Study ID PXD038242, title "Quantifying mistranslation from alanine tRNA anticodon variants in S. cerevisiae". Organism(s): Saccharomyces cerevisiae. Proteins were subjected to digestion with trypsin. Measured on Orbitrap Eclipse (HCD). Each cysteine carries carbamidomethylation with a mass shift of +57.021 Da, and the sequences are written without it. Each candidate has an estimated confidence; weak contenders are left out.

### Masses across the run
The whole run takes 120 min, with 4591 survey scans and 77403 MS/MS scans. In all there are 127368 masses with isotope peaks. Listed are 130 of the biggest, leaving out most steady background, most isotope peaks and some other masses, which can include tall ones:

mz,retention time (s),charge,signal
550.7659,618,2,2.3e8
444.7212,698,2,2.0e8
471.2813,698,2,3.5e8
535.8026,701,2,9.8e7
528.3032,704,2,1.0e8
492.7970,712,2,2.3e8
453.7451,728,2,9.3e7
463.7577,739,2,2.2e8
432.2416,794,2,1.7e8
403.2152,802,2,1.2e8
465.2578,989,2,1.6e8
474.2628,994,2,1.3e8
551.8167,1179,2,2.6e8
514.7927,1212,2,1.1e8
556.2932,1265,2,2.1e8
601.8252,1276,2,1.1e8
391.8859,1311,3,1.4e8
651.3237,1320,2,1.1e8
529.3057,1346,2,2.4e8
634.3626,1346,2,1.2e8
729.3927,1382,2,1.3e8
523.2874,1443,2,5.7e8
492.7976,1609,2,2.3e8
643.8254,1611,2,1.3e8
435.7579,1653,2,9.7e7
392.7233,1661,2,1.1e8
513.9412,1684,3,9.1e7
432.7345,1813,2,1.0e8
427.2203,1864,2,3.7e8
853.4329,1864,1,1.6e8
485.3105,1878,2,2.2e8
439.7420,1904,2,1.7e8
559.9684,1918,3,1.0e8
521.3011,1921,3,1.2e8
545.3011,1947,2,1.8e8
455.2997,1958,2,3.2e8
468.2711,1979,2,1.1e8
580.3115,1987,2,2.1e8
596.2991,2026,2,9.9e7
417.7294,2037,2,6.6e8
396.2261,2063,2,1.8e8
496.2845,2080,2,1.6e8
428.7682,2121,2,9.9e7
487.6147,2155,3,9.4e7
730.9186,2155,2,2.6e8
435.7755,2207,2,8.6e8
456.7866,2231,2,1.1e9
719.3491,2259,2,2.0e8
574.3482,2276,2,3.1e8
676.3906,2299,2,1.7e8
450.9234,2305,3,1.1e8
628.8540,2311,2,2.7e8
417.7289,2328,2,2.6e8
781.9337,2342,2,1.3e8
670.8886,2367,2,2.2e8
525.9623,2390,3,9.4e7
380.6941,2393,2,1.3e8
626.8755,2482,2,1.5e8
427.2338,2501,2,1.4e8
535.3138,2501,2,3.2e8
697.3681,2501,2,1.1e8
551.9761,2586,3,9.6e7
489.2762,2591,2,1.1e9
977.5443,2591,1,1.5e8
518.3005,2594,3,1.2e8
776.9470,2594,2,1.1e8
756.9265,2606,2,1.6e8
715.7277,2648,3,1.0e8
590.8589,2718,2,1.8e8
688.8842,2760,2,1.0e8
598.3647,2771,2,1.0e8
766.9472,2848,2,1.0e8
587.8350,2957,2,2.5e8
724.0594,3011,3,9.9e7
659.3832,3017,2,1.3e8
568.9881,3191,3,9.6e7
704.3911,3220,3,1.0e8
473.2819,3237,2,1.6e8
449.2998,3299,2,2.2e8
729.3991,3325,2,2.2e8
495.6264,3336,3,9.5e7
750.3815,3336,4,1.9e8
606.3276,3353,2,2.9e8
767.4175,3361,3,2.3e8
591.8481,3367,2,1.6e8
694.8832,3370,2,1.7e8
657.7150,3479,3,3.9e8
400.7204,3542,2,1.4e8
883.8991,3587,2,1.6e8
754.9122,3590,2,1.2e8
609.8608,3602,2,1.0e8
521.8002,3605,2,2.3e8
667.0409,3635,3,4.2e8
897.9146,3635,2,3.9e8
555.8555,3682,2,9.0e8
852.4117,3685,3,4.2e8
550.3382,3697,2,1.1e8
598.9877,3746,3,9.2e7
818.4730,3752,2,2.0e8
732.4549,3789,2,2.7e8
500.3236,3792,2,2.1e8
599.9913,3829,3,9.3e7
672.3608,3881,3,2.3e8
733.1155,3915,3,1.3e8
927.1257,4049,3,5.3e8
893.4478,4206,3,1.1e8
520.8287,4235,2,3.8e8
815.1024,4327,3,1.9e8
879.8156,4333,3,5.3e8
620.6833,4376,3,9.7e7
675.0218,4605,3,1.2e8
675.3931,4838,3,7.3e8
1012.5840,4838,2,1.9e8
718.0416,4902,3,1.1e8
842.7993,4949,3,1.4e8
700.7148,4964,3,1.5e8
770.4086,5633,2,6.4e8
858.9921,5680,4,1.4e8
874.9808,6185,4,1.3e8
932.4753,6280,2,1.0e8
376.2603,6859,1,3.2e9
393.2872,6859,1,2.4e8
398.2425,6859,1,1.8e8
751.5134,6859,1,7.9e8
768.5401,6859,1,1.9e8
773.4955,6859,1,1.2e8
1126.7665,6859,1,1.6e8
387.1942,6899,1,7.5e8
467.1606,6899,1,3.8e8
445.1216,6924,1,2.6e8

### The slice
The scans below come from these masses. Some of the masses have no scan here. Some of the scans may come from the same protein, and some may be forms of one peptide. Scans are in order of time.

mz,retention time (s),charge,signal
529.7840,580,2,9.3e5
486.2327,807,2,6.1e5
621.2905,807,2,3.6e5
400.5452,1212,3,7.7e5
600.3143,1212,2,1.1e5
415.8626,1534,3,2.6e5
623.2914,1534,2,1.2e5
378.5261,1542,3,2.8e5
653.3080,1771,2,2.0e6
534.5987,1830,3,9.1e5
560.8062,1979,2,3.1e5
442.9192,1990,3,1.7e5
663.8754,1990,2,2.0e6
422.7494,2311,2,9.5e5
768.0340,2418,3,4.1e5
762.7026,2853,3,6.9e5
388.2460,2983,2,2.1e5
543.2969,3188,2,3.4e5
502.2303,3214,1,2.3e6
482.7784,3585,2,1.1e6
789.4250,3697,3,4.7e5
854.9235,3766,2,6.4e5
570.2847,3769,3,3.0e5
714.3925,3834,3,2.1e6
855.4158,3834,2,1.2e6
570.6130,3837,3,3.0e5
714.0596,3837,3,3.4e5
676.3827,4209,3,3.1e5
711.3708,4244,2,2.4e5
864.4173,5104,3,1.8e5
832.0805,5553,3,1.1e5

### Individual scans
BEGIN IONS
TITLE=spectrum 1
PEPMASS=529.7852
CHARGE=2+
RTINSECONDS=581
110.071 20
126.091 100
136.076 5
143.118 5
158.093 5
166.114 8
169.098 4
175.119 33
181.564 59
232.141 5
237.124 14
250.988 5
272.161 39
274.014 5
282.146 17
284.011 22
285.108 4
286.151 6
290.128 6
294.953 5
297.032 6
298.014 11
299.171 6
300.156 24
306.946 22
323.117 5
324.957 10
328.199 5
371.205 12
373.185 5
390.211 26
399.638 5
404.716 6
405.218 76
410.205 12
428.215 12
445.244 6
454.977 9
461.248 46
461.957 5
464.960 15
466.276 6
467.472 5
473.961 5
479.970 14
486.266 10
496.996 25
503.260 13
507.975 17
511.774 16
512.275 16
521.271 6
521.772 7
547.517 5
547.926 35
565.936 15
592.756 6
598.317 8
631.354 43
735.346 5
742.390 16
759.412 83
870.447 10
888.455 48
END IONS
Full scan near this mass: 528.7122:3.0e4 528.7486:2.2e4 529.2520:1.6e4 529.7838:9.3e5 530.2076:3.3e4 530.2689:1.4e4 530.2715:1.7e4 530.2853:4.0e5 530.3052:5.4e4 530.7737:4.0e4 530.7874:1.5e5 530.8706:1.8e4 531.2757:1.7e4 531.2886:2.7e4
Ion assignments: y1 at 175.119 | y3 at 390.211 | y4 at 461.248 | y5 at 631.354 | y6 at 759.412 | y7 at 888.455 | b2 at 300.156 | b3 at 428.215 | b4 at 598.317 | y1-NH3 at 158.093 | y2-NH3 at 286.151 | y3-NH3 at 373.185 | y6-NH3 at 742.390 | y6-H2O(2+) at 371.205 | y7-H2O at 870.447 | b2-H2O at 282.146 | b3-H2O at 410.205 | a1 at 143.118 | a2 at 272.161 | prec-NH3(2+) at 521.271 | int(QK(ac)) at 299.171 | K(ac)-NH3 immonium at 126.091 | prec-NH3(2+) isotope at 521.772
ID: K(ac)EQK(ac)ASQR (0.90)
From: Ribosome biogenesis protein BMS1 (BMS1, Q08965)

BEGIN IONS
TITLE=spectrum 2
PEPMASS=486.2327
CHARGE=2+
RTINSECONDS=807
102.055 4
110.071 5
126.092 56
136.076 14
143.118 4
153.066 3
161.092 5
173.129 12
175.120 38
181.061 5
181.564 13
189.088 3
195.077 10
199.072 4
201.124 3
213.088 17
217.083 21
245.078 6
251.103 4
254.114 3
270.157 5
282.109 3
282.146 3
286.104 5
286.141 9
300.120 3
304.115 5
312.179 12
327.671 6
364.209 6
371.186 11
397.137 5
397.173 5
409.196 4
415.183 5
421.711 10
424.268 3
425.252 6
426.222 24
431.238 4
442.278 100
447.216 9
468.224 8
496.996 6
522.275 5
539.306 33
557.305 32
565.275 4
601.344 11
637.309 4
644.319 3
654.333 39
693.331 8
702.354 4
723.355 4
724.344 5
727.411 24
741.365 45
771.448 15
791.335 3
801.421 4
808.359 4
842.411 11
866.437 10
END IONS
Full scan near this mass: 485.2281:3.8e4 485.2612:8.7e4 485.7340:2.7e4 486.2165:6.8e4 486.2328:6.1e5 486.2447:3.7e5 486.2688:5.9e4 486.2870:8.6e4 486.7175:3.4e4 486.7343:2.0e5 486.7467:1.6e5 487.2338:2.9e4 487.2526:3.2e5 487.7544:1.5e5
Ion assignments: -
ID: no confident match

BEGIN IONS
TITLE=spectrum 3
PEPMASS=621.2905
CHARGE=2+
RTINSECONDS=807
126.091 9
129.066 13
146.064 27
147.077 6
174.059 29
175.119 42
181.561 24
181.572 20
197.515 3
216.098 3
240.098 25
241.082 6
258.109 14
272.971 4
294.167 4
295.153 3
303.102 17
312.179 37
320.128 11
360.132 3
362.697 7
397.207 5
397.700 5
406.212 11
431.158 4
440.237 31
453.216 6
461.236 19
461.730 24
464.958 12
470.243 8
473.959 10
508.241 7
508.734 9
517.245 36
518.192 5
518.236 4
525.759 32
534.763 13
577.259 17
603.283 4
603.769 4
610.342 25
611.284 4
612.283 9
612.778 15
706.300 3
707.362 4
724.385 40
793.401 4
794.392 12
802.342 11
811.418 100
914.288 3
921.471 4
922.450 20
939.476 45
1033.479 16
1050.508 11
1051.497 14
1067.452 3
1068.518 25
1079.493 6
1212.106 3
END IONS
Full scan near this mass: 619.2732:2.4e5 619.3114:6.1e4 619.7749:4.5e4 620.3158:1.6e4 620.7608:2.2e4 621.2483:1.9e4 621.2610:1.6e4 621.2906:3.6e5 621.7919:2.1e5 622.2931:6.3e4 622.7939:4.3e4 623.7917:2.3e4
Ion assignments: y1 at 175.119 | y2 at 312.179 | y3 at 440.237 | y4 at 610.342 | y5 at 724.385 | y5(2+) at 362.697 | y6 at 811.418 | y6(2+) at 406.212 | y7 at 939.476 | y7(2+) at 470.243 | y8 at 1068.518 | y8(2+) at 534.763 | b1 at 174.059 | b2 at 303.102 | b3 at 431.158 | b4 at 518.192 | b6 at 802.342 | b8 at 1067.452 | y2-H2O at 294.167 | y2-NH3 at 295.153 | y5-NH3 at 707.362 | y6-H2O at 793.401 | y6-NH3 at 794.392 | y6-H2O(2+) at 397.207 | y6-NH3(2+) at 397.700 | y7-H2O at 921.471 | y7-NH3 at 922.450 | y7-H2O(2+) at 461.236 | y7-NH3(2+) at 461.730 | y8-H2O at 1050.508 | y8-NH3 at 1051.497 | y8-H2O(2+) at 525.759 | a1 at 146.064 | prec-H2O(2+) at 612.283 | prec-NH3(2+) at 612.778 | int(QS) at 216.098 | int(EQ-H2O) at 240.098 | int(EQ) at 258.109 | K(ac)-NH3 immonium at 126.091
ID: (ac)-MEQSNK(ac)QHR (0.99)
From: Ribosome biogenesis protein BMS1 (BMS1, Q08965)

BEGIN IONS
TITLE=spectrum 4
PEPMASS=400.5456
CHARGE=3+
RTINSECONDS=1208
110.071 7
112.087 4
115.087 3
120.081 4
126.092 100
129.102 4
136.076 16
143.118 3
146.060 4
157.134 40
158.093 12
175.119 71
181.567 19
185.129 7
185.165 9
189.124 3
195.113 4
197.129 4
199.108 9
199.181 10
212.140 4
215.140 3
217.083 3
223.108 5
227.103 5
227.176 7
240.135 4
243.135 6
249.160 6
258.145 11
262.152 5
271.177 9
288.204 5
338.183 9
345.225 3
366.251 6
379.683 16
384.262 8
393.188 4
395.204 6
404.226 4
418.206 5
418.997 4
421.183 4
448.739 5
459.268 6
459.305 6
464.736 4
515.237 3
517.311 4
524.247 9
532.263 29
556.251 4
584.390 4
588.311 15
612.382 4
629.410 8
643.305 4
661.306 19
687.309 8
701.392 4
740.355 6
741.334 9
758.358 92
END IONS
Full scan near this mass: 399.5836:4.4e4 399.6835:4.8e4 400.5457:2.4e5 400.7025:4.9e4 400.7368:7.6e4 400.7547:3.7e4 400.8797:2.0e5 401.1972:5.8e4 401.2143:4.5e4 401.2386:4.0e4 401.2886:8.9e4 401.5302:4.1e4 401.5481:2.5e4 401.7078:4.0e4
Ion assignments: y1 at 175.119 | y2 at 338.183 | y4 at 532.263 | y5 at 661.306 | y6 at 758.358 | y6(2+) at 379.683 | y7(2+) at 464.736 | b2 at 185.129 | y1-NH3 at 158.093 | y4-NH3 at 515.237 | y6-H2O at 740.355 | y6-NH3 at 741.334 | a2 at 157.134 | int(PE-CO) at 199.108 | int(PE) at 227.103 | int(SK(ac)-H2O) at 240.135 | int(SK(ac)) at 258.145 | int(PEGH) at 421.183 | H immonium at 110.071 | R-NH3 immonium at 112.087 | K(ac)-NH3 immonium at 126.092 | Y immonium at 136.076 | K(ac) immonium at 143.118
ID: ALSK(ac)PEGHYR (0.98)
From: Ribosome biogenesis protein BMS1 (BMS1, Q08965)

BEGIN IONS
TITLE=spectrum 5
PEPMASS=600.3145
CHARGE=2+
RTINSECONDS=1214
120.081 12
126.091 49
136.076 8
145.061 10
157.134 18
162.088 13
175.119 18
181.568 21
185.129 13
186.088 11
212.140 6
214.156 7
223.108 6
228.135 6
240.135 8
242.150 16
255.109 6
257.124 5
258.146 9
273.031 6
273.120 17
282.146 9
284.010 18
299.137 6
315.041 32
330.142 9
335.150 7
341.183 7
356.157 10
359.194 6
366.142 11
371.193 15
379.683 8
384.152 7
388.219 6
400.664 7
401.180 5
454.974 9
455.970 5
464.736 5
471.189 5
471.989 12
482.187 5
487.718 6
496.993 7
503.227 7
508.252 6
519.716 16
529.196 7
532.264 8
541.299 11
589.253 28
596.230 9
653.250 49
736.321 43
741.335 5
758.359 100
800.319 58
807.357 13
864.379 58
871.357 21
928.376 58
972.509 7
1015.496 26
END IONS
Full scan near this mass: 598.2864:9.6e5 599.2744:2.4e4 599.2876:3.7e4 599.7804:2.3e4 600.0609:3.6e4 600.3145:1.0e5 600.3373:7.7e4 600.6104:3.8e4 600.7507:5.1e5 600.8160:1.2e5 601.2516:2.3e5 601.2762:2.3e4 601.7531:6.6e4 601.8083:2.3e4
Same neutral mass as scan 4, at another charge and at about the same time. The peaks in common include scan 4's b2, y1, y4, y6, y6(2+) and y7(2+).
Ion assignments: y1 at 175.119 | y4 at 532.264 | y6 at 758.359 | y6(2+) at 379.683 | y7(2+) at 464.736 | y8 at 1015.496 | y8(2+) at 508.252 | b2 at 185.129 | y6-NH3 at 741.335 | a2 at 157.134 | K(ac)-NH3 immonium at 126.091 | Y immonium at 136.076
ID: ALSK(ac)PEGHYR (0.99)
From: Ribosome biogenesis protein BMS1 (BMS1, Q08965)

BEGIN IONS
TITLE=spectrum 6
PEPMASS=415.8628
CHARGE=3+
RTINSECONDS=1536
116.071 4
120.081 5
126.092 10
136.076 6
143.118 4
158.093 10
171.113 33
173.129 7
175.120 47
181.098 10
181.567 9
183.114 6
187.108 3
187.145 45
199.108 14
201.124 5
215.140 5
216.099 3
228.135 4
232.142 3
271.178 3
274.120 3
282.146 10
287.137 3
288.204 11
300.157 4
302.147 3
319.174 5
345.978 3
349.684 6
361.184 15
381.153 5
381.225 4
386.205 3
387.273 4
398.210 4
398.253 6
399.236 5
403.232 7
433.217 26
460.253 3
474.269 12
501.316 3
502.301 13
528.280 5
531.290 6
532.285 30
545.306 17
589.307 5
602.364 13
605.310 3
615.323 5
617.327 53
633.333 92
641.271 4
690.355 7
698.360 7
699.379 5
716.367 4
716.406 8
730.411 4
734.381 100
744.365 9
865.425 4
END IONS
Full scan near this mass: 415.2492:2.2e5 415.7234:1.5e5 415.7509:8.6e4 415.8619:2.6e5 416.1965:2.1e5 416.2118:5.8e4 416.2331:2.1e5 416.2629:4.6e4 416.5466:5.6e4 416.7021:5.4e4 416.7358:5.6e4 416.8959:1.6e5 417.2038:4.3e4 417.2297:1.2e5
Ion assignments: y1 at 175.120 | y3 at 361.184 | y3(2+) at 181.098 | y4 at 474.269 | y5 at 605.310 | y7 at 865.425 | y7(2+) at 433.217 | b3 at 381.153 | b5 at 641.271 | y1-NH3 at 158.093 | a2 at 216.099 | Y immonium at 136.076
ID: NEHPYMLADR (0.99)
From: Ribosome biogenesis protein BMS1 (BMS1, Q08965)

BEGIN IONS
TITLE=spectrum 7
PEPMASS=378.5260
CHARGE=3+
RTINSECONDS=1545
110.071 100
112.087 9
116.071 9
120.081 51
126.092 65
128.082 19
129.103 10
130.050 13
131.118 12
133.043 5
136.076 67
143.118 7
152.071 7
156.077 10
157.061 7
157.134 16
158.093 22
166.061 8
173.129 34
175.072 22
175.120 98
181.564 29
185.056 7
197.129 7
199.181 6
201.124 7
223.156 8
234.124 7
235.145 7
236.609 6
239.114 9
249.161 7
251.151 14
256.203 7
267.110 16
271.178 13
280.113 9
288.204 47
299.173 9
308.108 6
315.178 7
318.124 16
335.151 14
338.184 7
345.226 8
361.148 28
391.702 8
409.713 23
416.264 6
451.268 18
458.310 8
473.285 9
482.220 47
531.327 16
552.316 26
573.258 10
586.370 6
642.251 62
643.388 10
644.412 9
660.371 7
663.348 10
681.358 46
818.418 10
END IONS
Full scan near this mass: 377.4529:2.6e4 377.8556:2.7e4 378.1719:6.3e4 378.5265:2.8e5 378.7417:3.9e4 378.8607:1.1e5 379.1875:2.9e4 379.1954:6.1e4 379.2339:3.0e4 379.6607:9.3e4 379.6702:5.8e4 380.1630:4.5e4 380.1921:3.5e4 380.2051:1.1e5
Ion assignments: y1 at 175.120 | y2 at 288.204 | y3 at 451.268 | y4 at 552.316 | y5 at 681.358 | y6 at 818.418 | y6(2+) at 409.713 | y1-NH3 at 158.093 | y2-NH3 at 271.178 | y5-H2O at 663.348 | b2-H2O at 185.056 | a2 at 175.072 | int(SL-CO) at 173.129 | int(SL) at 201.124 | int(LH-CO) at 223.156 | int(HE-CO) at 239.114 | int(LH) at 251.151 | int(HE) at 267.110 | int(SLH) at 338.184 | H immonium at 110.071 | R-NH3 immonium at 112.087 | Y immonium at 136.076
ID: DSLHETYIR (0.99)
From: Peroxisomal biogenesis factor 8 (PEX8, P53248)

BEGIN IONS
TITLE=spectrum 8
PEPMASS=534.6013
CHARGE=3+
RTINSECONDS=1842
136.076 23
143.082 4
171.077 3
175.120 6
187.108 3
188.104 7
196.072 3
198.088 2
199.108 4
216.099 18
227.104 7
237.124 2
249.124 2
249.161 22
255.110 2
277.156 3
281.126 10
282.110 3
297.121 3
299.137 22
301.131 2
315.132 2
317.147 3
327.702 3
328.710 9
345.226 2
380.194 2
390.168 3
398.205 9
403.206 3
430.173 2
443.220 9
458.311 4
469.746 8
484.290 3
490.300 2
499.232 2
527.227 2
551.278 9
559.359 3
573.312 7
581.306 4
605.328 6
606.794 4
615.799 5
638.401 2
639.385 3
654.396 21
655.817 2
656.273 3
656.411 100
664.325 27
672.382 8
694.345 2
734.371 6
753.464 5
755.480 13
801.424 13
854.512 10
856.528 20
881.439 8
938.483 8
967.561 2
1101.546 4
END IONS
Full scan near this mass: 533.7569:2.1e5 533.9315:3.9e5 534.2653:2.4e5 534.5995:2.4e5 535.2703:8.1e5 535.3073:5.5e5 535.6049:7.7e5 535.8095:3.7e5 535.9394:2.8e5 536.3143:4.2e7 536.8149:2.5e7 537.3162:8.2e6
Ion assignments: -
ID: none found

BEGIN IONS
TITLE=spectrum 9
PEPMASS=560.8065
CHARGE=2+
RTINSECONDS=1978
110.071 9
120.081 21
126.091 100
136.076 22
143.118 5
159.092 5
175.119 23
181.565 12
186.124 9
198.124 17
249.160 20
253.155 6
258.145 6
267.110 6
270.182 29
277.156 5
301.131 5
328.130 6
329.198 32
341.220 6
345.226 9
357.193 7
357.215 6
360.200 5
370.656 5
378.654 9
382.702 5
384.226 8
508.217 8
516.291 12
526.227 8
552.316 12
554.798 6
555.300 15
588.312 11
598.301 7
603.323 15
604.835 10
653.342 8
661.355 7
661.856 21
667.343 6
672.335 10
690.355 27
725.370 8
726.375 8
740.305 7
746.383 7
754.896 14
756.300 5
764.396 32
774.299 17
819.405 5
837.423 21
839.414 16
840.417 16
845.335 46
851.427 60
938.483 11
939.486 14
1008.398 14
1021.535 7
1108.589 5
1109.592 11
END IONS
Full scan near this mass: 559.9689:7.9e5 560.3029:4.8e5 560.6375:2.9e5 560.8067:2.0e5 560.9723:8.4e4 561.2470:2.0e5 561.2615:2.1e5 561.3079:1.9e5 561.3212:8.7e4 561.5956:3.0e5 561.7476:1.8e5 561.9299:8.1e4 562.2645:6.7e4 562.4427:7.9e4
Ion assignments: y1 at 175.119 | y4 at 552.316 | y5 at 667.343 | y6 at 764.396 | y6(2+) at 382.702 | y7 at 851.427 | y8 at 1021.535 | b2 at 270.182 | b3 at 357.215 | y6-H2O at 746.383 | b2-NH3 at 253.155 | K(ac)-NH3 immonium at 126.091 | Y immonium at 136.076 | K(ac) immonium at 143.118
ID: VK(ac)SPDTLYR (0.99)
From: Peroxisomal biogenesis factor 8 (PEX8, P53248)

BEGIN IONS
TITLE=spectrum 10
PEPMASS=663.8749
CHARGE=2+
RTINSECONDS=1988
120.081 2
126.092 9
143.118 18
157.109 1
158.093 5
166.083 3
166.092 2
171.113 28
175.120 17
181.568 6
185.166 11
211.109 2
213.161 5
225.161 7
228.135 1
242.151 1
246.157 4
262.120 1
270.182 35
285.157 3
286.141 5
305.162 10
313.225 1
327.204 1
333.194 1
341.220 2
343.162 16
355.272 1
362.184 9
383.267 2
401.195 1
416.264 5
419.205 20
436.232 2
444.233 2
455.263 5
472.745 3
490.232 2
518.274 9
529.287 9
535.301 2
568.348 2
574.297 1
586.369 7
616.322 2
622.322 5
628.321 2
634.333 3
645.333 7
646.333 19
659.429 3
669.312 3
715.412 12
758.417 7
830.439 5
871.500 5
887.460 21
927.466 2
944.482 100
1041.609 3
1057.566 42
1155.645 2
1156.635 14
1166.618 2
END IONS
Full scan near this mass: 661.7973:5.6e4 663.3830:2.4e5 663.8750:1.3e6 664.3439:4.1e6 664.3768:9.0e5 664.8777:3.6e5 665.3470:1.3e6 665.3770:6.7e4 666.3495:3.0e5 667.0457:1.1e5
Ion assignments: y1 at 175.120 | y2 at 246.157 | y3 at 416.264 | y4 at 586.369 | y5 at 715.412 | y6 at 830.439 | y7 at 887.460 | y7(2+) at 444.233 | y8 at 944.482 | y8(2+) at 472.745 | y9 at 1057.566 | y9(2+) at 529.287 | y10 at 1156.635 | b2 at 171.113 | b3 at 270.182 | b4 at 383.267 | y1-H2O at 157.109 | y1-NH3 at 158.093 | a2 at 143.118 | a4 at 355.272 | int(VL-CO) at 185.166 | int(VL) at 213.161 | int(LGG) at 228.135 | int(K(ac)A) at 242.151 | int(K(ac)K(ac)-CO) at 313.225 | int(VLGG) at 327.204 | int(K(ac)K(ac)) at 341.220 | int(LGGD) at 343.162 | K(ac)-NH3 immonium at 126.092
ID: AVVLGGDEK(ac)K(ac)AR (0.90)
From: Ribosome biogenesis protein BMS1 (BMS1, Q08965)

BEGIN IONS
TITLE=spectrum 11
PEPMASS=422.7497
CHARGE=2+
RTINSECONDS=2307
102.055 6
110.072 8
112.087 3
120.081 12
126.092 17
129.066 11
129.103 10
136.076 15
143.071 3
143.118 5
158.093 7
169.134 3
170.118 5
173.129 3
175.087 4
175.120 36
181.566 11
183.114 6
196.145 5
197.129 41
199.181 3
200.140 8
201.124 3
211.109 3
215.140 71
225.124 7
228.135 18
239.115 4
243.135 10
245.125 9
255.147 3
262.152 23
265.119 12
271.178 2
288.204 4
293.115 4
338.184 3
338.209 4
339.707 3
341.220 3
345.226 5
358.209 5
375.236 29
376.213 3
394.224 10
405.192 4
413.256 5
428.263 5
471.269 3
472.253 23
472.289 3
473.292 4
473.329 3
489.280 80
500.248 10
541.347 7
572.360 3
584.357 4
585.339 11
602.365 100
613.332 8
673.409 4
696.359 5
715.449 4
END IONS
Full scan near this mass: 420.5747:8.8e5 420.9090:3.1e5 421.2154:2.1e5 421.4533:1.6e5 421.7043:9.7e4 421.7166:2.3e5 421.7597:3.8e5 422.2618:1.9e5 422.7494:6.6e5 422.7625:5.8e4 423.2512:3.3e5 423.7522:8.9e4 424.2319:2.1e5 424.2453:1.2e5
Ion assignments: y1 at 175.120 | y2 at 262.152 | y3 at 375.236 | y4 at 489.280 | y5 at 602.365 | y6 at 715.449 | b2 at 243.135 | y1-NH3 at 158.093 | y2-NH3 at 245.125 | y3-NH3 at 358.209 | y4-H2O at 471.269 | y4-NH3 at 472.253 | y5-H2O at 584.357 | y5-NH3 at 585.339 | b2-H2O at 225.124 | b3-H2O at 338.209 | a1 at 102.055 | a2 at 215.140 | int(LS-CO) at 173.129 | int(LS-H2O) at 183.114 | int(LN-CO) at 200.140 | int(LS) at 201.124 | int(LN) at 228.135 | int(ILN) at 341.220 | R-NH3 immonium at 112.087
ID: EILNLSR (0.99)
From: Ribosome biogenesis protein BMS1 (BMS1, Q08965)

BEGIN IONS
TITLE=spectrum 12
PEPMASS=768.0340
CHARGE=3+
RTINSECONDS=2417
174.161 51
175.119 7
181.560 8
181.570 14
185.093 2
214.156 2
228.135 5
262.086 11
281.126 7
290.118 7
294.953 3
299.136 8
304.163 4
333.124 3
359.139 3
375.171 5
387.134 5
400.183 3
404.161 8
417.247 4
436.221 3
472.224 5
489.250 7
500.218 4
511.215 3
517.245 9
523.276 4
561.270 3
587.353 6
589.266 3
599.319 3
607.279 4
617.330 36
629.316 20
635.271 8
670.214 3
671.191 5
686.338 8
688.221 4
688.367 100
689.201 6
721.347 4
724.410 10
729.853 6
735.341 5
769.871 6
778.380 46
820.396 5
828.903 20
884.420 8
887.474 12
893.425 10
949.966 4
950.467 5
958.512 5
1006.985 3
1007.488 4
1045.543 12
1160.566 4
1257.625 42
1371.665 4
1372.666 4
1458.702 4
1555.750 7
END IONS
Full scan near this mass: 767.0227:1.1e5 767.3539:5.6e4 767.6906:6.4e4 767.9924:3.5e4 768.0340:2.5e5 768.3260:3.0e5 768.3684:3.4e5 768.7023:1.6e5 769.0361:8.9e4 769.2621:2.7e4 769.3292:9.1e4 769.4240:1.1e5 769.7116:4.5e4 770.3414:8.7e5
Ion assignments: y1 at 175.119 | y2 at 304.163 | y3 at 417.247 | y4 at 587.353 | y5 at 724.410 | y6 at 887.474 | y7 at 958.512 | y8 at 1045.543 | y8(2+) at 523.276 | y9 at 1160.566 | y10 at 1257.625 | y10(2+) at 629.316 | y11 at 1371.665 | y11(2+) at 686.338 | y12 at 1458.702 | y12(2+) at 729.853 | y13 at 1555.750 | y13(2+) at 778.380 | y14(2+) at 828.903 | y15(2+) at 893.425 | y16(2+) at 949.966 | y17(2+) at 1006.985 | b3 at 290.118 | b4 at 404.161 | b5 at 517.245 | y12-NH3(2+) at 721.347 | y13-NH3(2+) at 769.871 | y14-NH3(2+) at 820.396 | y15-H2O(2+) at 884.420 | b4-NH3 at 387.134 | b5-NH3 at 500.218 | a5 at 489.250 | int(PS) at 185.093 | int(NL) at 228.135 | int(M(ox)N) at 262.086 | int(PSN-H2O) at 281.126 | int(PSN) at 299.136 | int(AM(ox)N) at 333.124 | int(M(ox)NL) at 375.171 | int(TPSN) at 400.183 | int(PSNPD) at 511.215 | y16(2+) isotope at 950.467 | y17(2+) isotope at 1007.488 | y11 isotope at 1372.666
ID: AAM(ox)NLETPSNPDSAYHK(ac)IER (0.99)
From: Ribosome biogenesis protein BMS1 (BMS1, Q08965)

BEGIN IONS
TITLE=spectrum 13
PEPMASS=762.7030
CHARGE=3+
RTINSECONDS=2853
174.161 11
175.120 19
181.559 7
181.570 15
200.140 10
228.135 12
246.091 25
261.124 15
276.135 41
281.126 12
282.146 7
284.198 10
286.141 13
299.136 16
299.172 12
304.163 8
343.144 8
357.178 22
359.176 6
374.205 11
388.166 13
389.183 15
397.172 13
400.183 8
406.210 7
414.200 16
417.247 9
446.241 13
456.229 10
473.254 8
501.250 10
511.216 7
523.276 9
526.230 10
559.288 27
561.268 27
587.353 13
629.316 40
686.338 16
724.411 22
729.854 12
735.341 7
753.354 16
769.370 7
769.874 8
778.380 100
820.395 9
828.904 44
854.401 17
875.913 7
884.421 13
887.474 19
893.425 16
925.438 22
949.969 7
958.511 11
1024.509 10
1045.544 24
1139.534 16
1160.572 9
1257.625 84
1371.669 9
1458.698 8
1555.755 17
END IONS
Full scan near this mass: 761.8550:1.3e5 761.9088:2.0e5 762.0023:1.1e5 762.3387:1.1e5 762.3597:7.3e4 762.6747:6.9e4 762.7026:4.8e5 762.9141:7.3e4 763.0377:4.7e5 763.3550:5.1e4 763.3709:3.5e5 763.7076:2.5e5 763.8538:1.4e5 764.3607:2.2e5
Relative to scan 12, this peptide measures about 15.99 Da lighter. Shared peaks include that scan's y11(2+), y12, y12(2+), y13, y13(2+), y14(2+), y15(2+) and y16(2+). Shifted by that mass: scan 12's b4 to 388.166, b5 to 501.250.
Ion assignments: y1 at 175.120 | y2 at 304.163 | y3 at 417.247 | y4 at 587.353 | y5 at 724.411 | y6 at 887.474 | y7 at 958.511 | y8 at 1045.544 | y8(2+) at 523.276 | y9 at 1160.572 | y10 at 1257.625 | y10(2+) at 629.316 | y11 at 1371.669 | y11(2+) at 686.338 | y12 at 1458.698 | y12(2+) at 729.854 | y13 at 1555.755 | y13(2+) at 778.380 | y14(2+) at 828.904 | y15(2+) at 893.425 | y16(2+) at 949.969 | b4 at 388.166 | b5 at 501.250 | y13-H2O(2+) at 769.370 | y13-NH3(2+) at 769.874 | y14-NH3(2+) at 820.395 | y15-H2O(2+) at 884.421 | a5 at 473.254 | int(NL-CO) at 200.140 | int(NL) at 228.135 | int(MN) at 246.091 | int(PSN-H2O) at 281.126 | int(K(ac)I) at 284.198 | int(TPS) at 286.141 | int(PSN) at 299.136 | int(NLE) at 357.178 | int(MNL) at 359.176 | int(TPSN) at 400.183 | int(PSNPD) at 511.216
ID: AAMNLETPSNPDSAYHK(ac)IER (0.99)
From: Ribosome biogenesis protein BMS1 (BMS1, Q08965)

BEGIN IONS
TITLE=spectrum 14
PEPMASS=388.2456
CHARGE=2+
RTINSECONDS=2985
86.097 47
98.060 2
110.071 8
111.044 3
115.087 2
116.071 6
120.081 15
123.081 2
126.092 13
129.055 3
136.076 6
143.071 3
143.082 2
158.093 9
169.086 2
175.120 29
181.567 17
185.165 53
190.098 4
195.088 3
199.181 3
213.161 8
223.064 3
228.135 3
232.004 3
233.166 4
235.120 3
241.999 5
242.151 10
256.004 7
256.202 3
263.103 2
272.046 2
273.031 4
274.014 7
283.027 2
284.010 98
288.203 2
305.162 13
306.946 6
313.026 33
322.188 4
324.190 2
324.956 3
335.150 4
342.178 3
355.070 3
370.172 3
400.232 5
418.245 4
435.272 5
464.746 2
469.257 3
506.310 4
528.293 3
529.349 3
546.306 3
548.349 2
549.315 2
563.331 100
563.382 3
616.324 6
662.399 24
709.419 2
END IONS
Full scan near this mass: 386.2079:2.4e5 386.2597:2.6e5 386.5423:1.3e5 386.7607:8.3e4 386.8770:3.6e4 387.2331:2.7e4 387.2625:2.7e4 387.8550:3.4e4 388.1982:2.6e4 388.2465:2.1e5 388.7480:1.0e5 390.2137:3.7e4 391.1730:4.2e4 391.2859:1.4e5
Ion assignments: y1 at 175.120 | y2 at 322.188 | y3 at 435.272 | y4 at 506.310 | y5 at 563.331 | y6 at 662.399 | b2 at 213.161 | y1-NH3 at 158.093 | y2-NH3 at 305.162 | y3-NH3 at 418.245 | y5-NH3 at 546.306 | a2 at 185.165 | int(VGA) at 228.135 | int(GAL) at 242.151 | L/I immonium at 86.097 | F immonium at 120.081
ID: LVGALFR (0.99)
From: Peroxisomal biogenesis factor 8 (PEX8, P53248)

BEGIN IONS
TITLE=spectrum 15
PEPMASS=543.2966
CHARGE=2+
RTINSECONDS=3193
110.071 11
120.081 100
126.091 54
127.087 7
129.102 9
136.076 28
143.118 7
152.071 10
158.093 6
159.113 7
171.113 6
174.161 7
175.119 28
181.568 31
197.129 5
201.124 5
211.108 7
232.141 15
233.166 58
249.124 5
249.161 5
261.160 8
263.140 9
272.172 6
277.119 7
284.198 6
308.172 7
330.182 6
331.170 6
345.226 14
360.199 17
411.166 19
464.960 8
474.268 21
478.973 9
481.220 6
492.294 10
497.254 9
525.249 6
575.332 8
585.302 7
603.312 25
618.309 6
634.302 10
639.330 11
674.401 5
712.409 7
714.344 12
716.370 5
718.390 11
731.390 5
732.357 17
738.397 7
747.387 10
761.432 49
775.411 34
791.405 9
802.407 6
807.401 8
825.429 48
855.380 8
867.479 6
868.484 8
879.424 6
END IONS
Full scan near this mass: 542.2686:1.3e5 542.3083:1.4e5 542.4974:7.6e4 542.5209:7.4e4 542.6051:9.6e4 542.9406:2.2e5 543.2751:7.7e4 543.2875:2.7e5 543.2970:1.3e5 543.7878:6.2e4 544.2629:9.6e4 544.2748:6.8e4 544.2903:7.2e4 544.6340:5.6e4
Ion assignments: y1 at 175.119 | y3 at 492.294 | y4 at 639.330 | y5 at 738.397 | y6 at 825.429 | b2 at 261.160 | y1-NH3 at 158.093 | y4-CH4SO at 575.332 | y5-CH4SO at 674.401 | y6-CH4SO at 761.432 | b3-H2O at 330.182 | a2 at 233.166 | F immonium at 120.081 | K(ac)-NH3 immonium at 126.091 | K(ac) immonium at 143.118
ID: FISVM(ox)K(ac)FR (0.99)
From: Ribosome biogenesis protein BMS1 (BMS1, Q08965)

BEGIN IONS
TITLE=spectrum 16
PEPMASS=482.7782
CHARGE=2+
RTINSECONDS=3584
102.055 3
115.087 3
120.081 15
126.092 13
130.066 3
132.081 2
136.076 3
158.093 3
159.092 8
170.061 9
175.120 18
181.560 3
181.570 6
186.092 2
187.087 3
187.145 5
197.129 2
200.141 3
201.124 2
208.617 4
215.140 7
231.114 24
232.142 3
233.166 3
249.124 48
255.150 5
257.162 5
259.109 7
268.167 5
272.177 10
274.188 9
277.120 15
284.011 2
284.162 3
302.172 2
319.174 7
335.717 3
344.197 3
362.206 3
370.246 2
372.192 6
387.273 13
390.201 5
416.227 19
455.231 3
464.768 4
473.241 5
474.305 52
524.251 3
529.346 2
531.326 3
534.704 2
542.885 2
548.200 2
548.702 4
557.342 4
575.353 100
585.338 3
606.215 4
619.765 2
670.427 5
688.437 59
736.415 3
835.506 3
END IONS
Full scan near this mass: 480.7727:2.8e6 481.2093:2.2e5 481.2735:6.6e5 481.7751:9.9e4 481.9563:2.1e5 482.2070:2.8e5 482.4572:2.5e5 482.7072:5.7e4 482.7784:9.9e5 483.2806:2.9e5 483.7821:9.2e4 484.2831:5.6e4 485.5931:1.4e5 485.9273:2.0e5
Ion assignments: y1 at 175.120 | y2 at 274.188 | y3 at 387.273 | y4 at 474.305 | y5 at 575.353 | y6 at 688.437 | y7 at 835.506 | b2 at 277.120 | b3 at 390.201 | y1-NH3 at 158.093 | y2-NH3 at 257.162 | y3-NH3 at 370.246 | y5-H2O at 557.342 | y6-H2O at 670.427 | y6-H2O(2+) at 335.717 | b2-H2O at 259.109 | b3-H2O at 372.192 | b4-H2O at 473.241 | a1 at 102.055 | a2 at 249.124 | a3 at 362.206 | int(LT-CO) at 187.145 | int(LT-H2O) at 197.129 | int(SL) at 201.124 | int(LT) at 215.140 | int(LTS-H2O) at 284.162 | int(LTS) at 302.172 | F immonium at 120.081
ID: EFLTSLVR (0.99)
From: Maintenance of mitochondrial morphology protein 1 (MMM1, P41800)

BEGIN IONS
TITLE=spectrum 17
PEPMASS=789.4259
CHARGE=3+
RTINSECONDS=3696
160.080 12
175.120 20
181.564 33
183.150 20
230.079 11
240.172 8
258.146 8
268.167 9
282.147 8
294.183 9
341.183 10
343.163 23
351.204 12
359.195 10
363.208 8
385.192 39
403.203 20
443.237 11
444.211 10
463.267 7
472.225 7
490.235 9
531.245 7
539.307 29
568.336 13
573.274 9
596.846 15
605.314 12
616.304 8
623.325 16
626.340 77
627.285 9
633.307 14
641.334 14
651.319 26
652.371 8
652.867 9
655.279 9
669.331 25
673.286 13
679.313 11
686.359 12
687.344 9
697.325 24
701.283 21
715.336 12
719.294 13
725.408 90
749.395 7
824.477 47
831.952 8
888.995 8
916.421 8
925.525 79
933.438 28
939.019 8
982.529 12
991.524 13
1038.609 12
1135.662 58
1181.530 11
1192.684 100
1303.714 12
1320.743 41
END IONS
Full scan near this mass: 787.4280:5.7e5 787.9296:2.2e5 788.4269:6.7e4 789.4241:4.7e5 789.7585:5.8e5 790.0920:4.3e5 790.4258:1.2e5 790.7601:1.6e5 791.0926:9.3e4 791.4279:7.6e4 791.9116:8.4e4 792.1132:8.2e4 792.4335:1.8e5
Ion assignments: y1 at 175.120 | y4 at 539.307 | y5 at 626.340 | y6 at 725.408 | y6(2+) at 363.208 | y7 at 824.477 | y8 at 925.525 | y8(2+) at 463.267 | y9 at 1038.609 | y10 at 1135.662 | y10(2+) at 568.336 | y11 at 1192.684 | y11(2+) at 596.846 | y12 at 1320.743 | y15(2+) at 831.952 | y17(2+) at 939.019 | y18(2+) at 982.529 | b3 at 403.203 | b4 at 490.235 | b8 at 933.438 | b11(2+) at 616.304 | y12-NH3 at 1303.714 | b3-H2O at 385.192 | b4-H2O at 472.225 | b5-H2O at 573.274 | b6-H2O at 686.359 | b6-NH3 at 687.344 | int(ND) at 230.079 | int(K(ac)S) at 258.146 | int(GPI) at 268.167 | int(TK(ac)S-H2O) at 341.183 | int(LND) at 343.163 | int(TK(ac)S) at 359.195 | int(TLND) at 444.211
ID: MTK(ac)STLNDIQGPITVVSGK(ac)HR (0.85)
From: Ribosome biogenesis protein BMS1 (BMS1, Q08965)

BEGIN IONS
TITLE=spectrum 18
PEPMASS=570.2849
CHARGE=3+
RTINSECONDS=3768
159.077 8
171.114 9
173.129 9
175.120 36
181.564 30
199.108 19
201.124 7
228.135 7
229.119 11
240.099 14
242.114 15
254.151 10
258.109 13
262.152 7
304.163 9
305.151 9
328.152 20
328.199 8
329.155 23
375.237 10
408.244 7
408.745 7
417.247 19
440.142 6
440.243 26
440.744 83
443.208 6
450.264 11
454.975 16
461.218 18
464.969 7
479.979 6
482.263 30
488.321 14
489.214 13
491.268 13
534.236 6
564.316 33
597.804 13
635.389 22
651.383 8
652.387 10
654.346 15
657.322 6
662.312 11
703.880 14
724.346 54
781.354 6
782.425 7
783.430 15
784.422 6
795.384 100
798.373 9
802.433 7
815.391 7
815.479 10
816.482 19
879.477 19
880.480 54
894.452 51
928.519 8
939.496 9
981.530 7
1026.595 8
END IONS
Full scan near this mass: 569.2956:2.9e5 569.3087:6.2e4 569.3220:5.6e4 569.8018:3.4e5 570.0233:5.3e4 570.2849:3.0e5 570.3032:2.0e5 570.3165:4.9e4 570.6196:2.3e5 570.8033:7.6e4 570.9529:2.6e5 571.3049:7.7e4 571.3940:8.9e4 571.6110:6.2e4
Ion assignments: y1 at 175.120 | y2 at 304.163 | y3 at 417.247 | y4 at 564.316 | y5 at 724.346 | y6 at 795.384 | y7 at 894.452 | b2 at 159.077 | b8 at 815.391 | b3-H2O at 254.151
ID: GTLDSNGK(ac)VACFLER (0.99)
From: Mitochondrial import receptor subunit TOM40 (TOM40, P23644)

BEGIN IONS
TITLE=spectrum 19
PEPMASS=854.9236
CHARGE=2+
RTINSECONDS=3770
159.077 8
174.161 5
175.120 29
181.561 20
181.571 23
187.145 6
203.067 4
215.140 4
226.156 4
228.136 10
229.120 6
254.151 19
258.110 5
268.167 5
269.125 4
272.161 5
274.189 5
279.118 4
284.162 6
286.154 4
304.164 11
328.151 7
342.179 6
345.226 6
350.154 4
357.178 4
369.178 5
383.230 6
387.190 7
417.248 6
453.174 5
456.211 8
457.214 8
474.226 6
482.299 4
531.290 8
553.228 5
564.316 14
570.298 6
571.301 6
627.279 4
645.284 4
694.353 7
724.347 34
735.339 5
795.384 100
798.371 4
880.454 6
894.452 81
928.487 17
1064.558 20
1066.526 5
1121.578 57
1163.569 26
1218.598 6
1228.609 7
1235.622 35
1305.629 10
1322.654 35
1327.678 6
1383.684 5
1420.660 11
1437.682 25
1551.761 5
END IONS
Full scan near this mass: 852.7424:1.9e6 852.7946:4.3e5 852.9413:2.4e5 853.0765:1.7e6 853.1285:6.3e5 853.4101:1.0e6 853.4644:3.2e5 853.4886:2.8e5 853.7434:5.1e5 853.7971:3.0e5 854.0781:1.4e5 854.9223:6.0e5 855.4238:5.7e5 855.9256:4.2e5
The same neutral mass as scan 18, in a different charge state and at about the same time. Shared peaks include that scan's b2, y1, y2, y3, y4, y5, y6 and y7.
Ion assignments: y1 at 175.120 | y2 at 304.164 | y3 at 417.248 | y4 at 564.316 | y5 at 724.347 | y6 at 795.384 | y7 at 894.452 | y8 at 1064.558 | y9 at 1121.578 | y10 at 1235.622 | y11 at 1322.654 | y12 at 1437.682 | b2 at 159.077 | b3 at 272.161 | b4 at 387.190 | b5 at 474.226 | b7 at 645.284 | y2-H2O at 286.154 | y10-NH3 at 1218.598 | y11-NH3 at 1305.629 | y12-NH3 at 1420.660 | b3-H2O at 254.151 | b4-H2O at 369.178 | b5-H2O at 456.211 | b7-H2O at 627.279 | b8-NH3 at 798.371 | int(TL-CO) at 187.145 | int(DS) at 203.067 | int(TL) at 215.140 | int(GK(ac)) at 228.136 | int(LD) at 229.120 | int(NGK(ac)) at 342.179
ID: GTLDSNGK(ac)VACFLER (0.99)
From: Mitochondrial import receptor subunit TOM40 (TOM40, P23644)

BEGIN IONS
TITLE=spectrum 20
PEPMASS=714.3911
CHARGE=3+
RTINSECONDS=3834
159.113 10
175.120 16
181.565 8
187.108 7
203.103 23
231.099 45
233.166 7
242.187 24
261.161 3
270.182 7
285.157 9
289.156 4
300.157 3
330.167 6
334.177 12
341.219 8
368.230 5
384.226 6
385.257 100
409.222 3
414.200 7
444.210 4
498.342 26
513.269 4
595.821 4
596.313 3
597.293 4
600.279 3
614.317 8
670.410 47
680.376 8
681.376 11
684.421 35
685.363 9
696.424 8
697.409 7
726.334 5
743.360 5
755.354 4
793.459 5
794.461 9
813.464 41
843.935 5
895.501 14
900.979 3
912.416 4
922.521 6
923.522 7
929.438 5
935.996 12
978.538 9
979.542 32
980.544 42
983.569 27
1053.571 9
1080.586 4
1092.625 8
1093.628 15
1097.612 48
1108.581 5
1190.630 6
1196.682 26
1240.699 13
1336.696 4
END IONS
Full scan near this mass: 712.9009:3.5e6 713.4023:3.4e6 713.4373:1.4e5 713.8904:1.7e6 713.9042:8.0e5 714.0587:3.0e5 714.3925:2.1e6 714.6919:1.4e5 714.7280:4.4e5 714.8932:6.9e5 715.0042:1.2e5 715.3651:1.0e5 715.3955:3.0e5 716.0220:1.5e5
Ion assignments: y1 at 175.120 | y7 at 685.363 | y9 at 895.501 | y11 at 1053.571 | y12 at 1190.630 | y12(2+) at 595.821 | y16(2+) at 843.935 | y18(2+) at 935.996 | b2 at 270.182 | b3 at 341.219 | y7-H2O(2+) at 334.177 | y10-H2O at 978.538 | a2 at 242.187 | y10-H2O isotope at 979.542
ID: K(ac)VAIYGYLHGTPLPSAPGTR isolated at M+1 (0.75)
From: Ribosome biogenesis protein BMS1 (BMS1, Q08965), if the peptide is right

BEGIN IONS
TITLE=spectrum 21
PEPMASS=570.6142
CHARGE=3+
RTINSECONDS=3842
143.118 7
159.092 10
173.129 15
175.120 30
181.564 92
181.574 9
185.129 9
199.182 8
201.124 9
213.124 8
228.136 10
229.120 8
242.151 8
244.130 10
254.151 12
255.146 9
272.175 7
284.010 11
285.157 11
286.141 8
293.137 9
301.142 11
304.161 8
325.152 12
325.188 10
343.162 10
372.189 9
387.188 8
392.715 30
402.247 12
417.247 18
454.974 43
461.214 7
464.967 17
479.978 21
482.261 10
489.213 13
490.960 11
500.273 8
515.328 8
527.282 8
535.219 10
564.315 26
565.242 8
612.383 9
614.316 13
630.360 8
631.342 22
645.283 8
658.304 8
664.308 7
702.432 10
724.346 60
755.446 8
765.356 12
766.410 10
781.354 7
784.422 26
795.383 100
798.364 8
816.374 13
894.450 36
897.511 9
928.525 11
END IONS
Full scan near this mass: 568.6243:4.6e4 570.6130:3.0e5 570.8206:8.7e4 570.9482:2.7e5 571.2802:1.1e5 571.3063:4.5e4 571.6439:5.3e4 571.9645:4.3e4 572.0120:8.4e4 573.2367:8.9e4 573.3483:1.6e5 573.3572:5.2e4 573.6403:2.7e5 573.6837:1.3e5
Relative to scan 18, the neutral mass is about 0.99 Da heavier. Shared peaks include scan 18's y1, y2, y3, y4, y5, y6 and y7. Shifted by that mass: that scan's b8 to 816.374.
Ion assignments: y1 at 175.120 | y2 at 304.161 | y3 at 417.247 | y4 at 564.315 | y5 at 724.346 | y6 at 795.383 | y7 at 894.450 | b4 at 387.188 | b8 at 816.374 | b3-H2O at 254.151 | b8-H2O at 798.364 | b11-NH3(2+) at 565.242 | int(N(deam)GK(ac)) at 343.162 | K(ac) immonium at 143.118
ID: GTLDSN(deam)GK(ac)VACFLER (0.90)
From: Mitochondrial import receptor subunit TOM40 (TOM40, P23644)

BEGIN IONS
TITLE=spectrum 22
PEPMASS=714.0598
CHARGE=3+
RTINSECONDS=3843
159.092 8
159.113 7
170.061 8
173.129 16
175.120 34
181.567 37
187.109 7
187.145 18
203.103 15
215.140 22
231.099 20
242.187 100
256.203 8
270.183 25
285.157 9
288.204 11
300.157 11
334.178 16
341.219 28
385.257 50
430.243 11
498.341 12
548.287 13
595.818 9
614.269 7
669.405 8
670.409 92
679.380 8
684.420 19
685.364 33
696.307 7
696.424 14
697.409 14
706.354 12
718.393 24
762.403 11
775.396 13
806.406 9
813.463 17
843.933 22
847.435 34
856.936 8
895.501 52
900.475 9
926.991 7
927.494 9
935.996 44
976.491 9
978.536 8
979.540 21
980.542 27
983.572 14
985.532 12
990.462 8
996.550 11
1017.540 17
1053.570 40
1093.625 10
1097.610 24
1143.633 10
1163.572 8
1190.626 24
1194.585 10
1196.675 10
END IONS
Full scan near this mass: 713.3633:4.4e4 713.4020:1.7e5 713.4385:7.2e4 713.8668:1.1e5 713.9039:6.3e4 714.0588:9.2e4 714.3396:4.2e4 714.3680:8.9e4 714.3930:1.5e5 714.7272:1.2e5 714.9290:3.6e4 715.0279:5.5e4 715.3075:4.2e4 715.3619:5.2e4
Ion assignments: y1 at 175.120 | y4 at 430.243 | y7 at 685.364 | y9 at 895.501 | y10 at 996.550 | y11 at 1053.570 | y12 at 1190.626 | y12(2+) at 595.818 | y15(2+) at 762.403 | y16(2+) at 843.933 | y17(2+) at 900.475 | y18(2+) at 935.996 | y19(2+) at 985.532 | b2 at 270.183 | b3 at 341.219 | y7-H2O(2+) at 334.178 | y10-H2O at 978.536 | y18-H2O(2+) at 926.991 | a2 at 242.187 | y18-H2O(2+) isotope at 927.494
ID: K(ac)VAIYGYLHGTPLPSAPGTR (0.99)
From: Ribosome biogenesis protein BMS1 (BMS1, Q08965)

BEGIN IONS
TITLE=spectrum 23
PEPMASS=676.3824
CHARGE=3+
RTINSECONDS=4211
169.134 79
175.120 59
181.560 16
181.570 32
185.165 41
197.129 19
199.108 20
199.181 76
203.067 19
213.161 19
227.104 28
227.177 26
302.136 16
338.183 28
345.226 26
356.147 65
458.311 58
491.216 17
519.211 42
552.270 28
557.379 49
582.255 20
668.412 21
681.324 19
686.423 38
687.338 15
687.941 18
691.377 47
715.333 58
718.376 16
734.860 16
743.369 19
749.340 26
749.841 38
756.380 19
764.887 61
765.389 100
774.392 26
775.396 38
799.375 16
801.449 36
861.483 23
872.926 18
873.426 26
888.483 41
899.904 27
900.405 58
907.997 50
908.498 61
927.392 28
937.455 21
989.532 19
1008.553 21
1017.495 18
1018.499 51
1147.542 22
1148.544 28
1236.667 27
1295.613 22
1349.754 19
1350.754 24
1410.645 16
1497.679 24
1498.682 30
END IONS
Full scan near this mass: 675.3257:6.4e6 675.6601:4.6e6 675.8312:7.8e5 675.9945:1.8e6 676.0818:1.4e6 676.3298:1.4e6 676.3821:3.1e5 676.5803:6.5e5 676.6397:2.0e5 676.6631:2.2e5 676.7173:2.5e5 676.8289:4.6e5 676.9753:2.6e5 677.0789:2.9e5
Ion assignments: y1 at 175.120 | y6 at 691.377 | y7 at 861.483 | y8 at 1008.553 | y10 at 1236.667 | y11 at 1349.754 | y16(2+) at 907.997 | b2 at 213.161 | a2 at 185.165 | y16(2+) isotope at 908.498 | y11 isotope at 1350.754
ID: VLGVATHLDLFK(ac)SQSTLR (0.90)
From: Ribosome biogenesis protein BMS1 (BMS1, Q08965)

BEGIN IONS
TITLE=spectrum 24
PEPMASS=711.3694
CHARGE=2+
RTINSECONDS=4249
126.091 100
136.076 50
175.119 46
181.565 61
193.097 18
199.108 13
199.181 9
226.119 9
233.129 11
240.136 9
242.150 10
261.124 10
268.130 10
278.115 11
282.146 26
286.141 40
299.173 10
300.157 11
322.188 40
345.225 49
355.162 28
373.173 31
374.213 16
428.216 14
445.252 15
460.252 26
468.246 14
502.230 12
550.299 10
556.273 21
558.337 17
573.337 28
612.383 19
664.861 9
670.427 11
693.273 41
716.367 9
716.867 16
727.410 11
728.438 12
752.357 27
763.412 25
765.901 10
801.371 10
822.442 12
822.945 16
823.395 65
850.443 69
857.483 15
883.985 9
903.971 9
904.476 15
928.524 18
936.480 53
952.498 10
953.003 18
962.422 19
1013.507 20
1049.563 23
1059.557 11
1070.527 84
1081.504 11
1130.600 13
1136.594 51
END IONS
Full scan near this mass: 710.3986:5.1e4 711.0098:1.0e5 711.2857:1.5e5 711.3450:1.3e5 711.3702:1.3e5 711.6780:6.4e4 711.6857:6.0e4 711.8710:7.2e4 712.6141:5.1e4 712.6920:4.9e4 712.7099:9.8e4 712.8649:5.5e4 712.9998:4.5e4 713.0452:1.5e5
Ion assignments: y1 at 175.119 | y2 at 322.188 | y4 at 550.299 | y6 at 752.357 | y7 at 823.395 | y8 at 936.480 | y9 at 1049.563 | y10 at 1136.594 | b2 at 286.141 | b3 at 373.173 | b2-H2O at 268.130 | b3-H2O at 355.162 | b4-H2O at 468.246 | K(ac)-NH3 immonium at 126.091
ID: DK(ac)SLLASDLDFR (0.99)
From: Serine/threonine-protein kinase/endoribonuclease IRE1 (IRE1, P32361)

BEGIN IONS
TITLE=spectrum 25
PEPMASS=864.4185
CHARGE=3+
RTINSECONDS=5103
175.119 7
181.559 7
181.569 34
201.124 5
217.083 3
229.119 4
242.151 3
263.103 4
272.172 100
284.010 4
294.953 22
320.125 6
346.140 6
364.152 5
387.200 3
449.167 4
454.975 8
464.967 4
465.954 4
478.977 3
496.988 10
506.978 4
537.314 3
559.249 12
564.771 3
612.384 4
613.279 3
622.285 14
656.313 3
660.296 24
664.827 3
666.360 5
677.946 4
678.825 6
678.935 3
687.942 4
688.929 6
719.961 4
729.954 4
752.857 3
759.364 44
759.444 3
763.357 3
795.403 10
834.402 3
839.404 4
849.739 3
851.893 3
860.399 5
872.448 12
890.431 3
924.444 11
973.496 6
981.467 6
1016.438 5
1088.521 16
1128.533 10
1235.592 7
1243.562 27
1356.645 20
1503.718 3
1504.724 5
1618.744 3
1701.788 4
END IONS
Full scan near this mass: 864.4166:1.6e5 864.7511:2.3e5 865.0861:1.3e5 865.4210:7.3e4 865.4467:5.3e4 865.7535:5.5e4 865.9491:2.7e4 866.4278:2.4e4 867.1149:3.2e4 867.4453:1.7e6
Ion assignments: y1 at 175.119 | y2 at 272.172 | y3 at 387.200 | y5 at 559.249 | y6 at 660.296 | y7 at 759.364 | y8 at 872.448 | y9 at 973.496 | y10 at 1088.521 | y11 at 1235.592 | y15(2+) at 834.402 | b6 at 666.360 | b7 at 795.403 | b8 at 924.444 | b9 at 981.467 | b10 at 1128.533 | b10(2+) at 564.771 | b11 at 1243.562 | b11(2+) at 622.285 | b12 at 1356.645 | b12(2+) at 678.825 | b13 at 1503.718 | b14 at 1618.744 | b15(2+) at 860.399 | b11-H2O(2+) at 613.279 | b15-H2O at 1701.788 | b15-NH3(2+) at 851.893 | int(VT) at 201.124 | int(DT) at 217.083 | int(DL) at 229.119 | int(FD) at 263.103 | int(GFD) at 320.125 | int(FDT-H2O) at 346.140 | int(FDT) at 364.152 | int(EGFD) at 449.167 | b13 isotope at 1504.724
ID: GK(ac)TSHLEEGFDLFDTIVTGDDPR (0.95)
From: Probable pseudouridine-5'-phosphatase YKL033W-A (YKL033W-A, Q86ZR7)

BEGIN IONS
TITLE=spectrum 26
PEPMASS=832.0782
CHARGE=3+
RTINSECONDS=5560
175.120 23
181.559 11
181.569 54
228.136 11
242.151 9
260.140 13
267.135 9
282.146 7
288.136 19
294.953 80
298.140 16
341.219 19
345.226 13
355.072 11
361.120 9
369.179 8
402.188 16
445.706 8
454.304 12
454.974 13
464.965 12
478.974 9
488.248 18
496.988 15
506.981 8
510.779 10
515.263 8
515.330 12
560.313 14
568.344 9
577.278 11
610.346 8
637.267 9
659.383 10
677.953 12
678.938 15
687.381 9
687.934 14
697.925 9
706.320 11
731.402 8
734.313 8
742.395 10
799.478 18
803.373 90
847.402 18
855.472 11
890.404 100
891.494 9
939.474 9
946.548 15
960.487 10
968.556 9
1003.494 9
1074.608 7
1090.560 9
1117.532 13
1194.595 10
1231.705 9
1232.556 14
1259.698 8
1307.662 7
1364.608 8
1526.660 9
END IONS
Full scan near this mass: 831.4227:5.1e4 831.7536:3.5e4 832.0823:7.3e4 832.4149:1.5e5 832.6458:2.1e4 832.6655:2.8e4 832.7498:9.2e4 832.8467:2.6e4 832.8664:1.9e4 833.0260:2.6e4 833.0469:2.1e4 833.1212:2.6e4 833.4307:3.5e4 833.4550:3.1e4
Ion assignments: y1 at 175.120 | y4 at 577.278 | y5 at 706.320 | y6 at 803.373 | y6(2+) at 402.188 | y7 at 890.404 | y7(2+) at 445.706 | y8 at 1003.494 | y9 at 1117.532 | y10 at 1232.556 | y12 at 1526.660 | b2 at 288.136 | b4 at 515.263 | b6 at 742.395 | b7 at 855.472 | b8 at 968.556 | a2 at 260.140 | int(IGK(ac)) at 341.219 | int(MDN) at 361.120 | int(IGK(ac)L) at 454.304
ID: TWNIGK(ac)LIYMDNISPEECIR (0.99)
From: Ribosome biogenesis protein BMS1 (BMS1, Q08965)

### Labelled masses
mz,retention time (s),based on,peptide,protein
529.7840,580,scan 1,K(ac)EQK(ac)ASQR,BMS1
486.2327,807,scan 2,unlabelled,-
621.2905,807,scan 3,(ac)-MEQSNK(ac)QHR,BMS1
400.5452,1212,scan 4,ALSK(ac)PEGHYR,BMS1
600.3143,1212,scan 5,ALSK(ac)PEGHYR,BMS1
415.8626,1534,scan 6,NEHPYMLADR,BMS1
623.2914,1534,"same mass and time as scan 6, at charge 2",NEHPYMLADR,BMS1
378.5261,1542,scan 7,DSLHETYIR,PEX8
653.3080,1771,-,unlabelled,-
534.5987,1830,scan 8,unlabelled,-
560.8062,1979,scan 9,VK(ac)SPDTLYR,PEX8
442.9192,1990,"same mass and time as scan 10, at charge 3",AVVLGGDEK(ac)K(ac)AR,BMS1
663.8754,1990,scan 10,AVVLGGDEK(ac)K(ac)AR,BMS1
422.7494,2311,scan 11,EILNLSR,BMS1
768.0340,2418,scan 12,AAM(ox)NLETPSNPDSAYHK(ac)IER,BMS1
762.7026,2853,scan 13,AAMNLETPSNPDSAYHK(ac)IER,BMS1
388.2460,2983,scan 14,LVGALFR,PEX8
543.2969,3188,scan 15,FISVM(ox)K(ac)FR,BMS1
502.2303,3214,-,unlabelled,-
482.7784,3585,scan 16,EFLTSLVR,MMM1
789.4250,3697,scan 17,MTK(ac)STLNDIQGPITVVSGK(ac)HR,BMS1
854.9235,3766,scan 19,GTLDSNGK(ac)VACFLER,TOM40
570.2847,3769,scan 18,GTLDSNGK(ac)VACFLER,TOM40
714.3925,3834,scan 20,K(ac)VAIYGYLHGTPLPSAPGTR isolated at M+1 (uncertain),"BMS1, if the peptide is right"
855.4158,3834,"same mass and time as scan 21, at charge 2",GTLDSN(deam)GK(ac)VACFLER,TOM40
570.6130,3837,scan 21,GTLDSN(deam)GK(ac)VACFLER,TOM40
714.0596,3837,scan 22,K(ac)VAIYGYLHGTPLPSAPGTR,BMS1
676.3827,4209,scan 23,VLGVATHLDLFK(ac)SQSTLR,BMS1
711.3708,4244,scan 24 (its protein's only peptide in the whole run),DK(ac)SLLASDLDFR,IRE1 (rests on one peptide)
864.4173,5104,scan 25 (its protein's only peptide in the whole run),GK(ac)TSHLEEGFDLFDTIVTGDDPR,YKL033W-A (rests on one peptide)
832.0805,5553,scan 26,TWNIGK(ac)LIYMDNISPEECIR,BMS1

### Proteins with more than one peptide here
- Scans 1, 3, 4, 5, 6, 10, 11, 12, 13, 15, 17, 22, 23 and 26: 12 peptides of Ribosome biogenesis protein BMS1 (BMS1, Q08965). These scans cover residues 1-9, 93-113, 167-184, 219-233, 239-248, 268-287, 546-565, 979-988, 1040-1059, 1099-1110 and 1128-1135 of its 1183 residues. Scan 20 may belong here too.
- Scans 7, 9 and 14: 3 peptides of Peroxisomal biogenesis factor 8 (PEX8, P53248). These scans cover residues 40-55 and 501-509 of its 589 residues.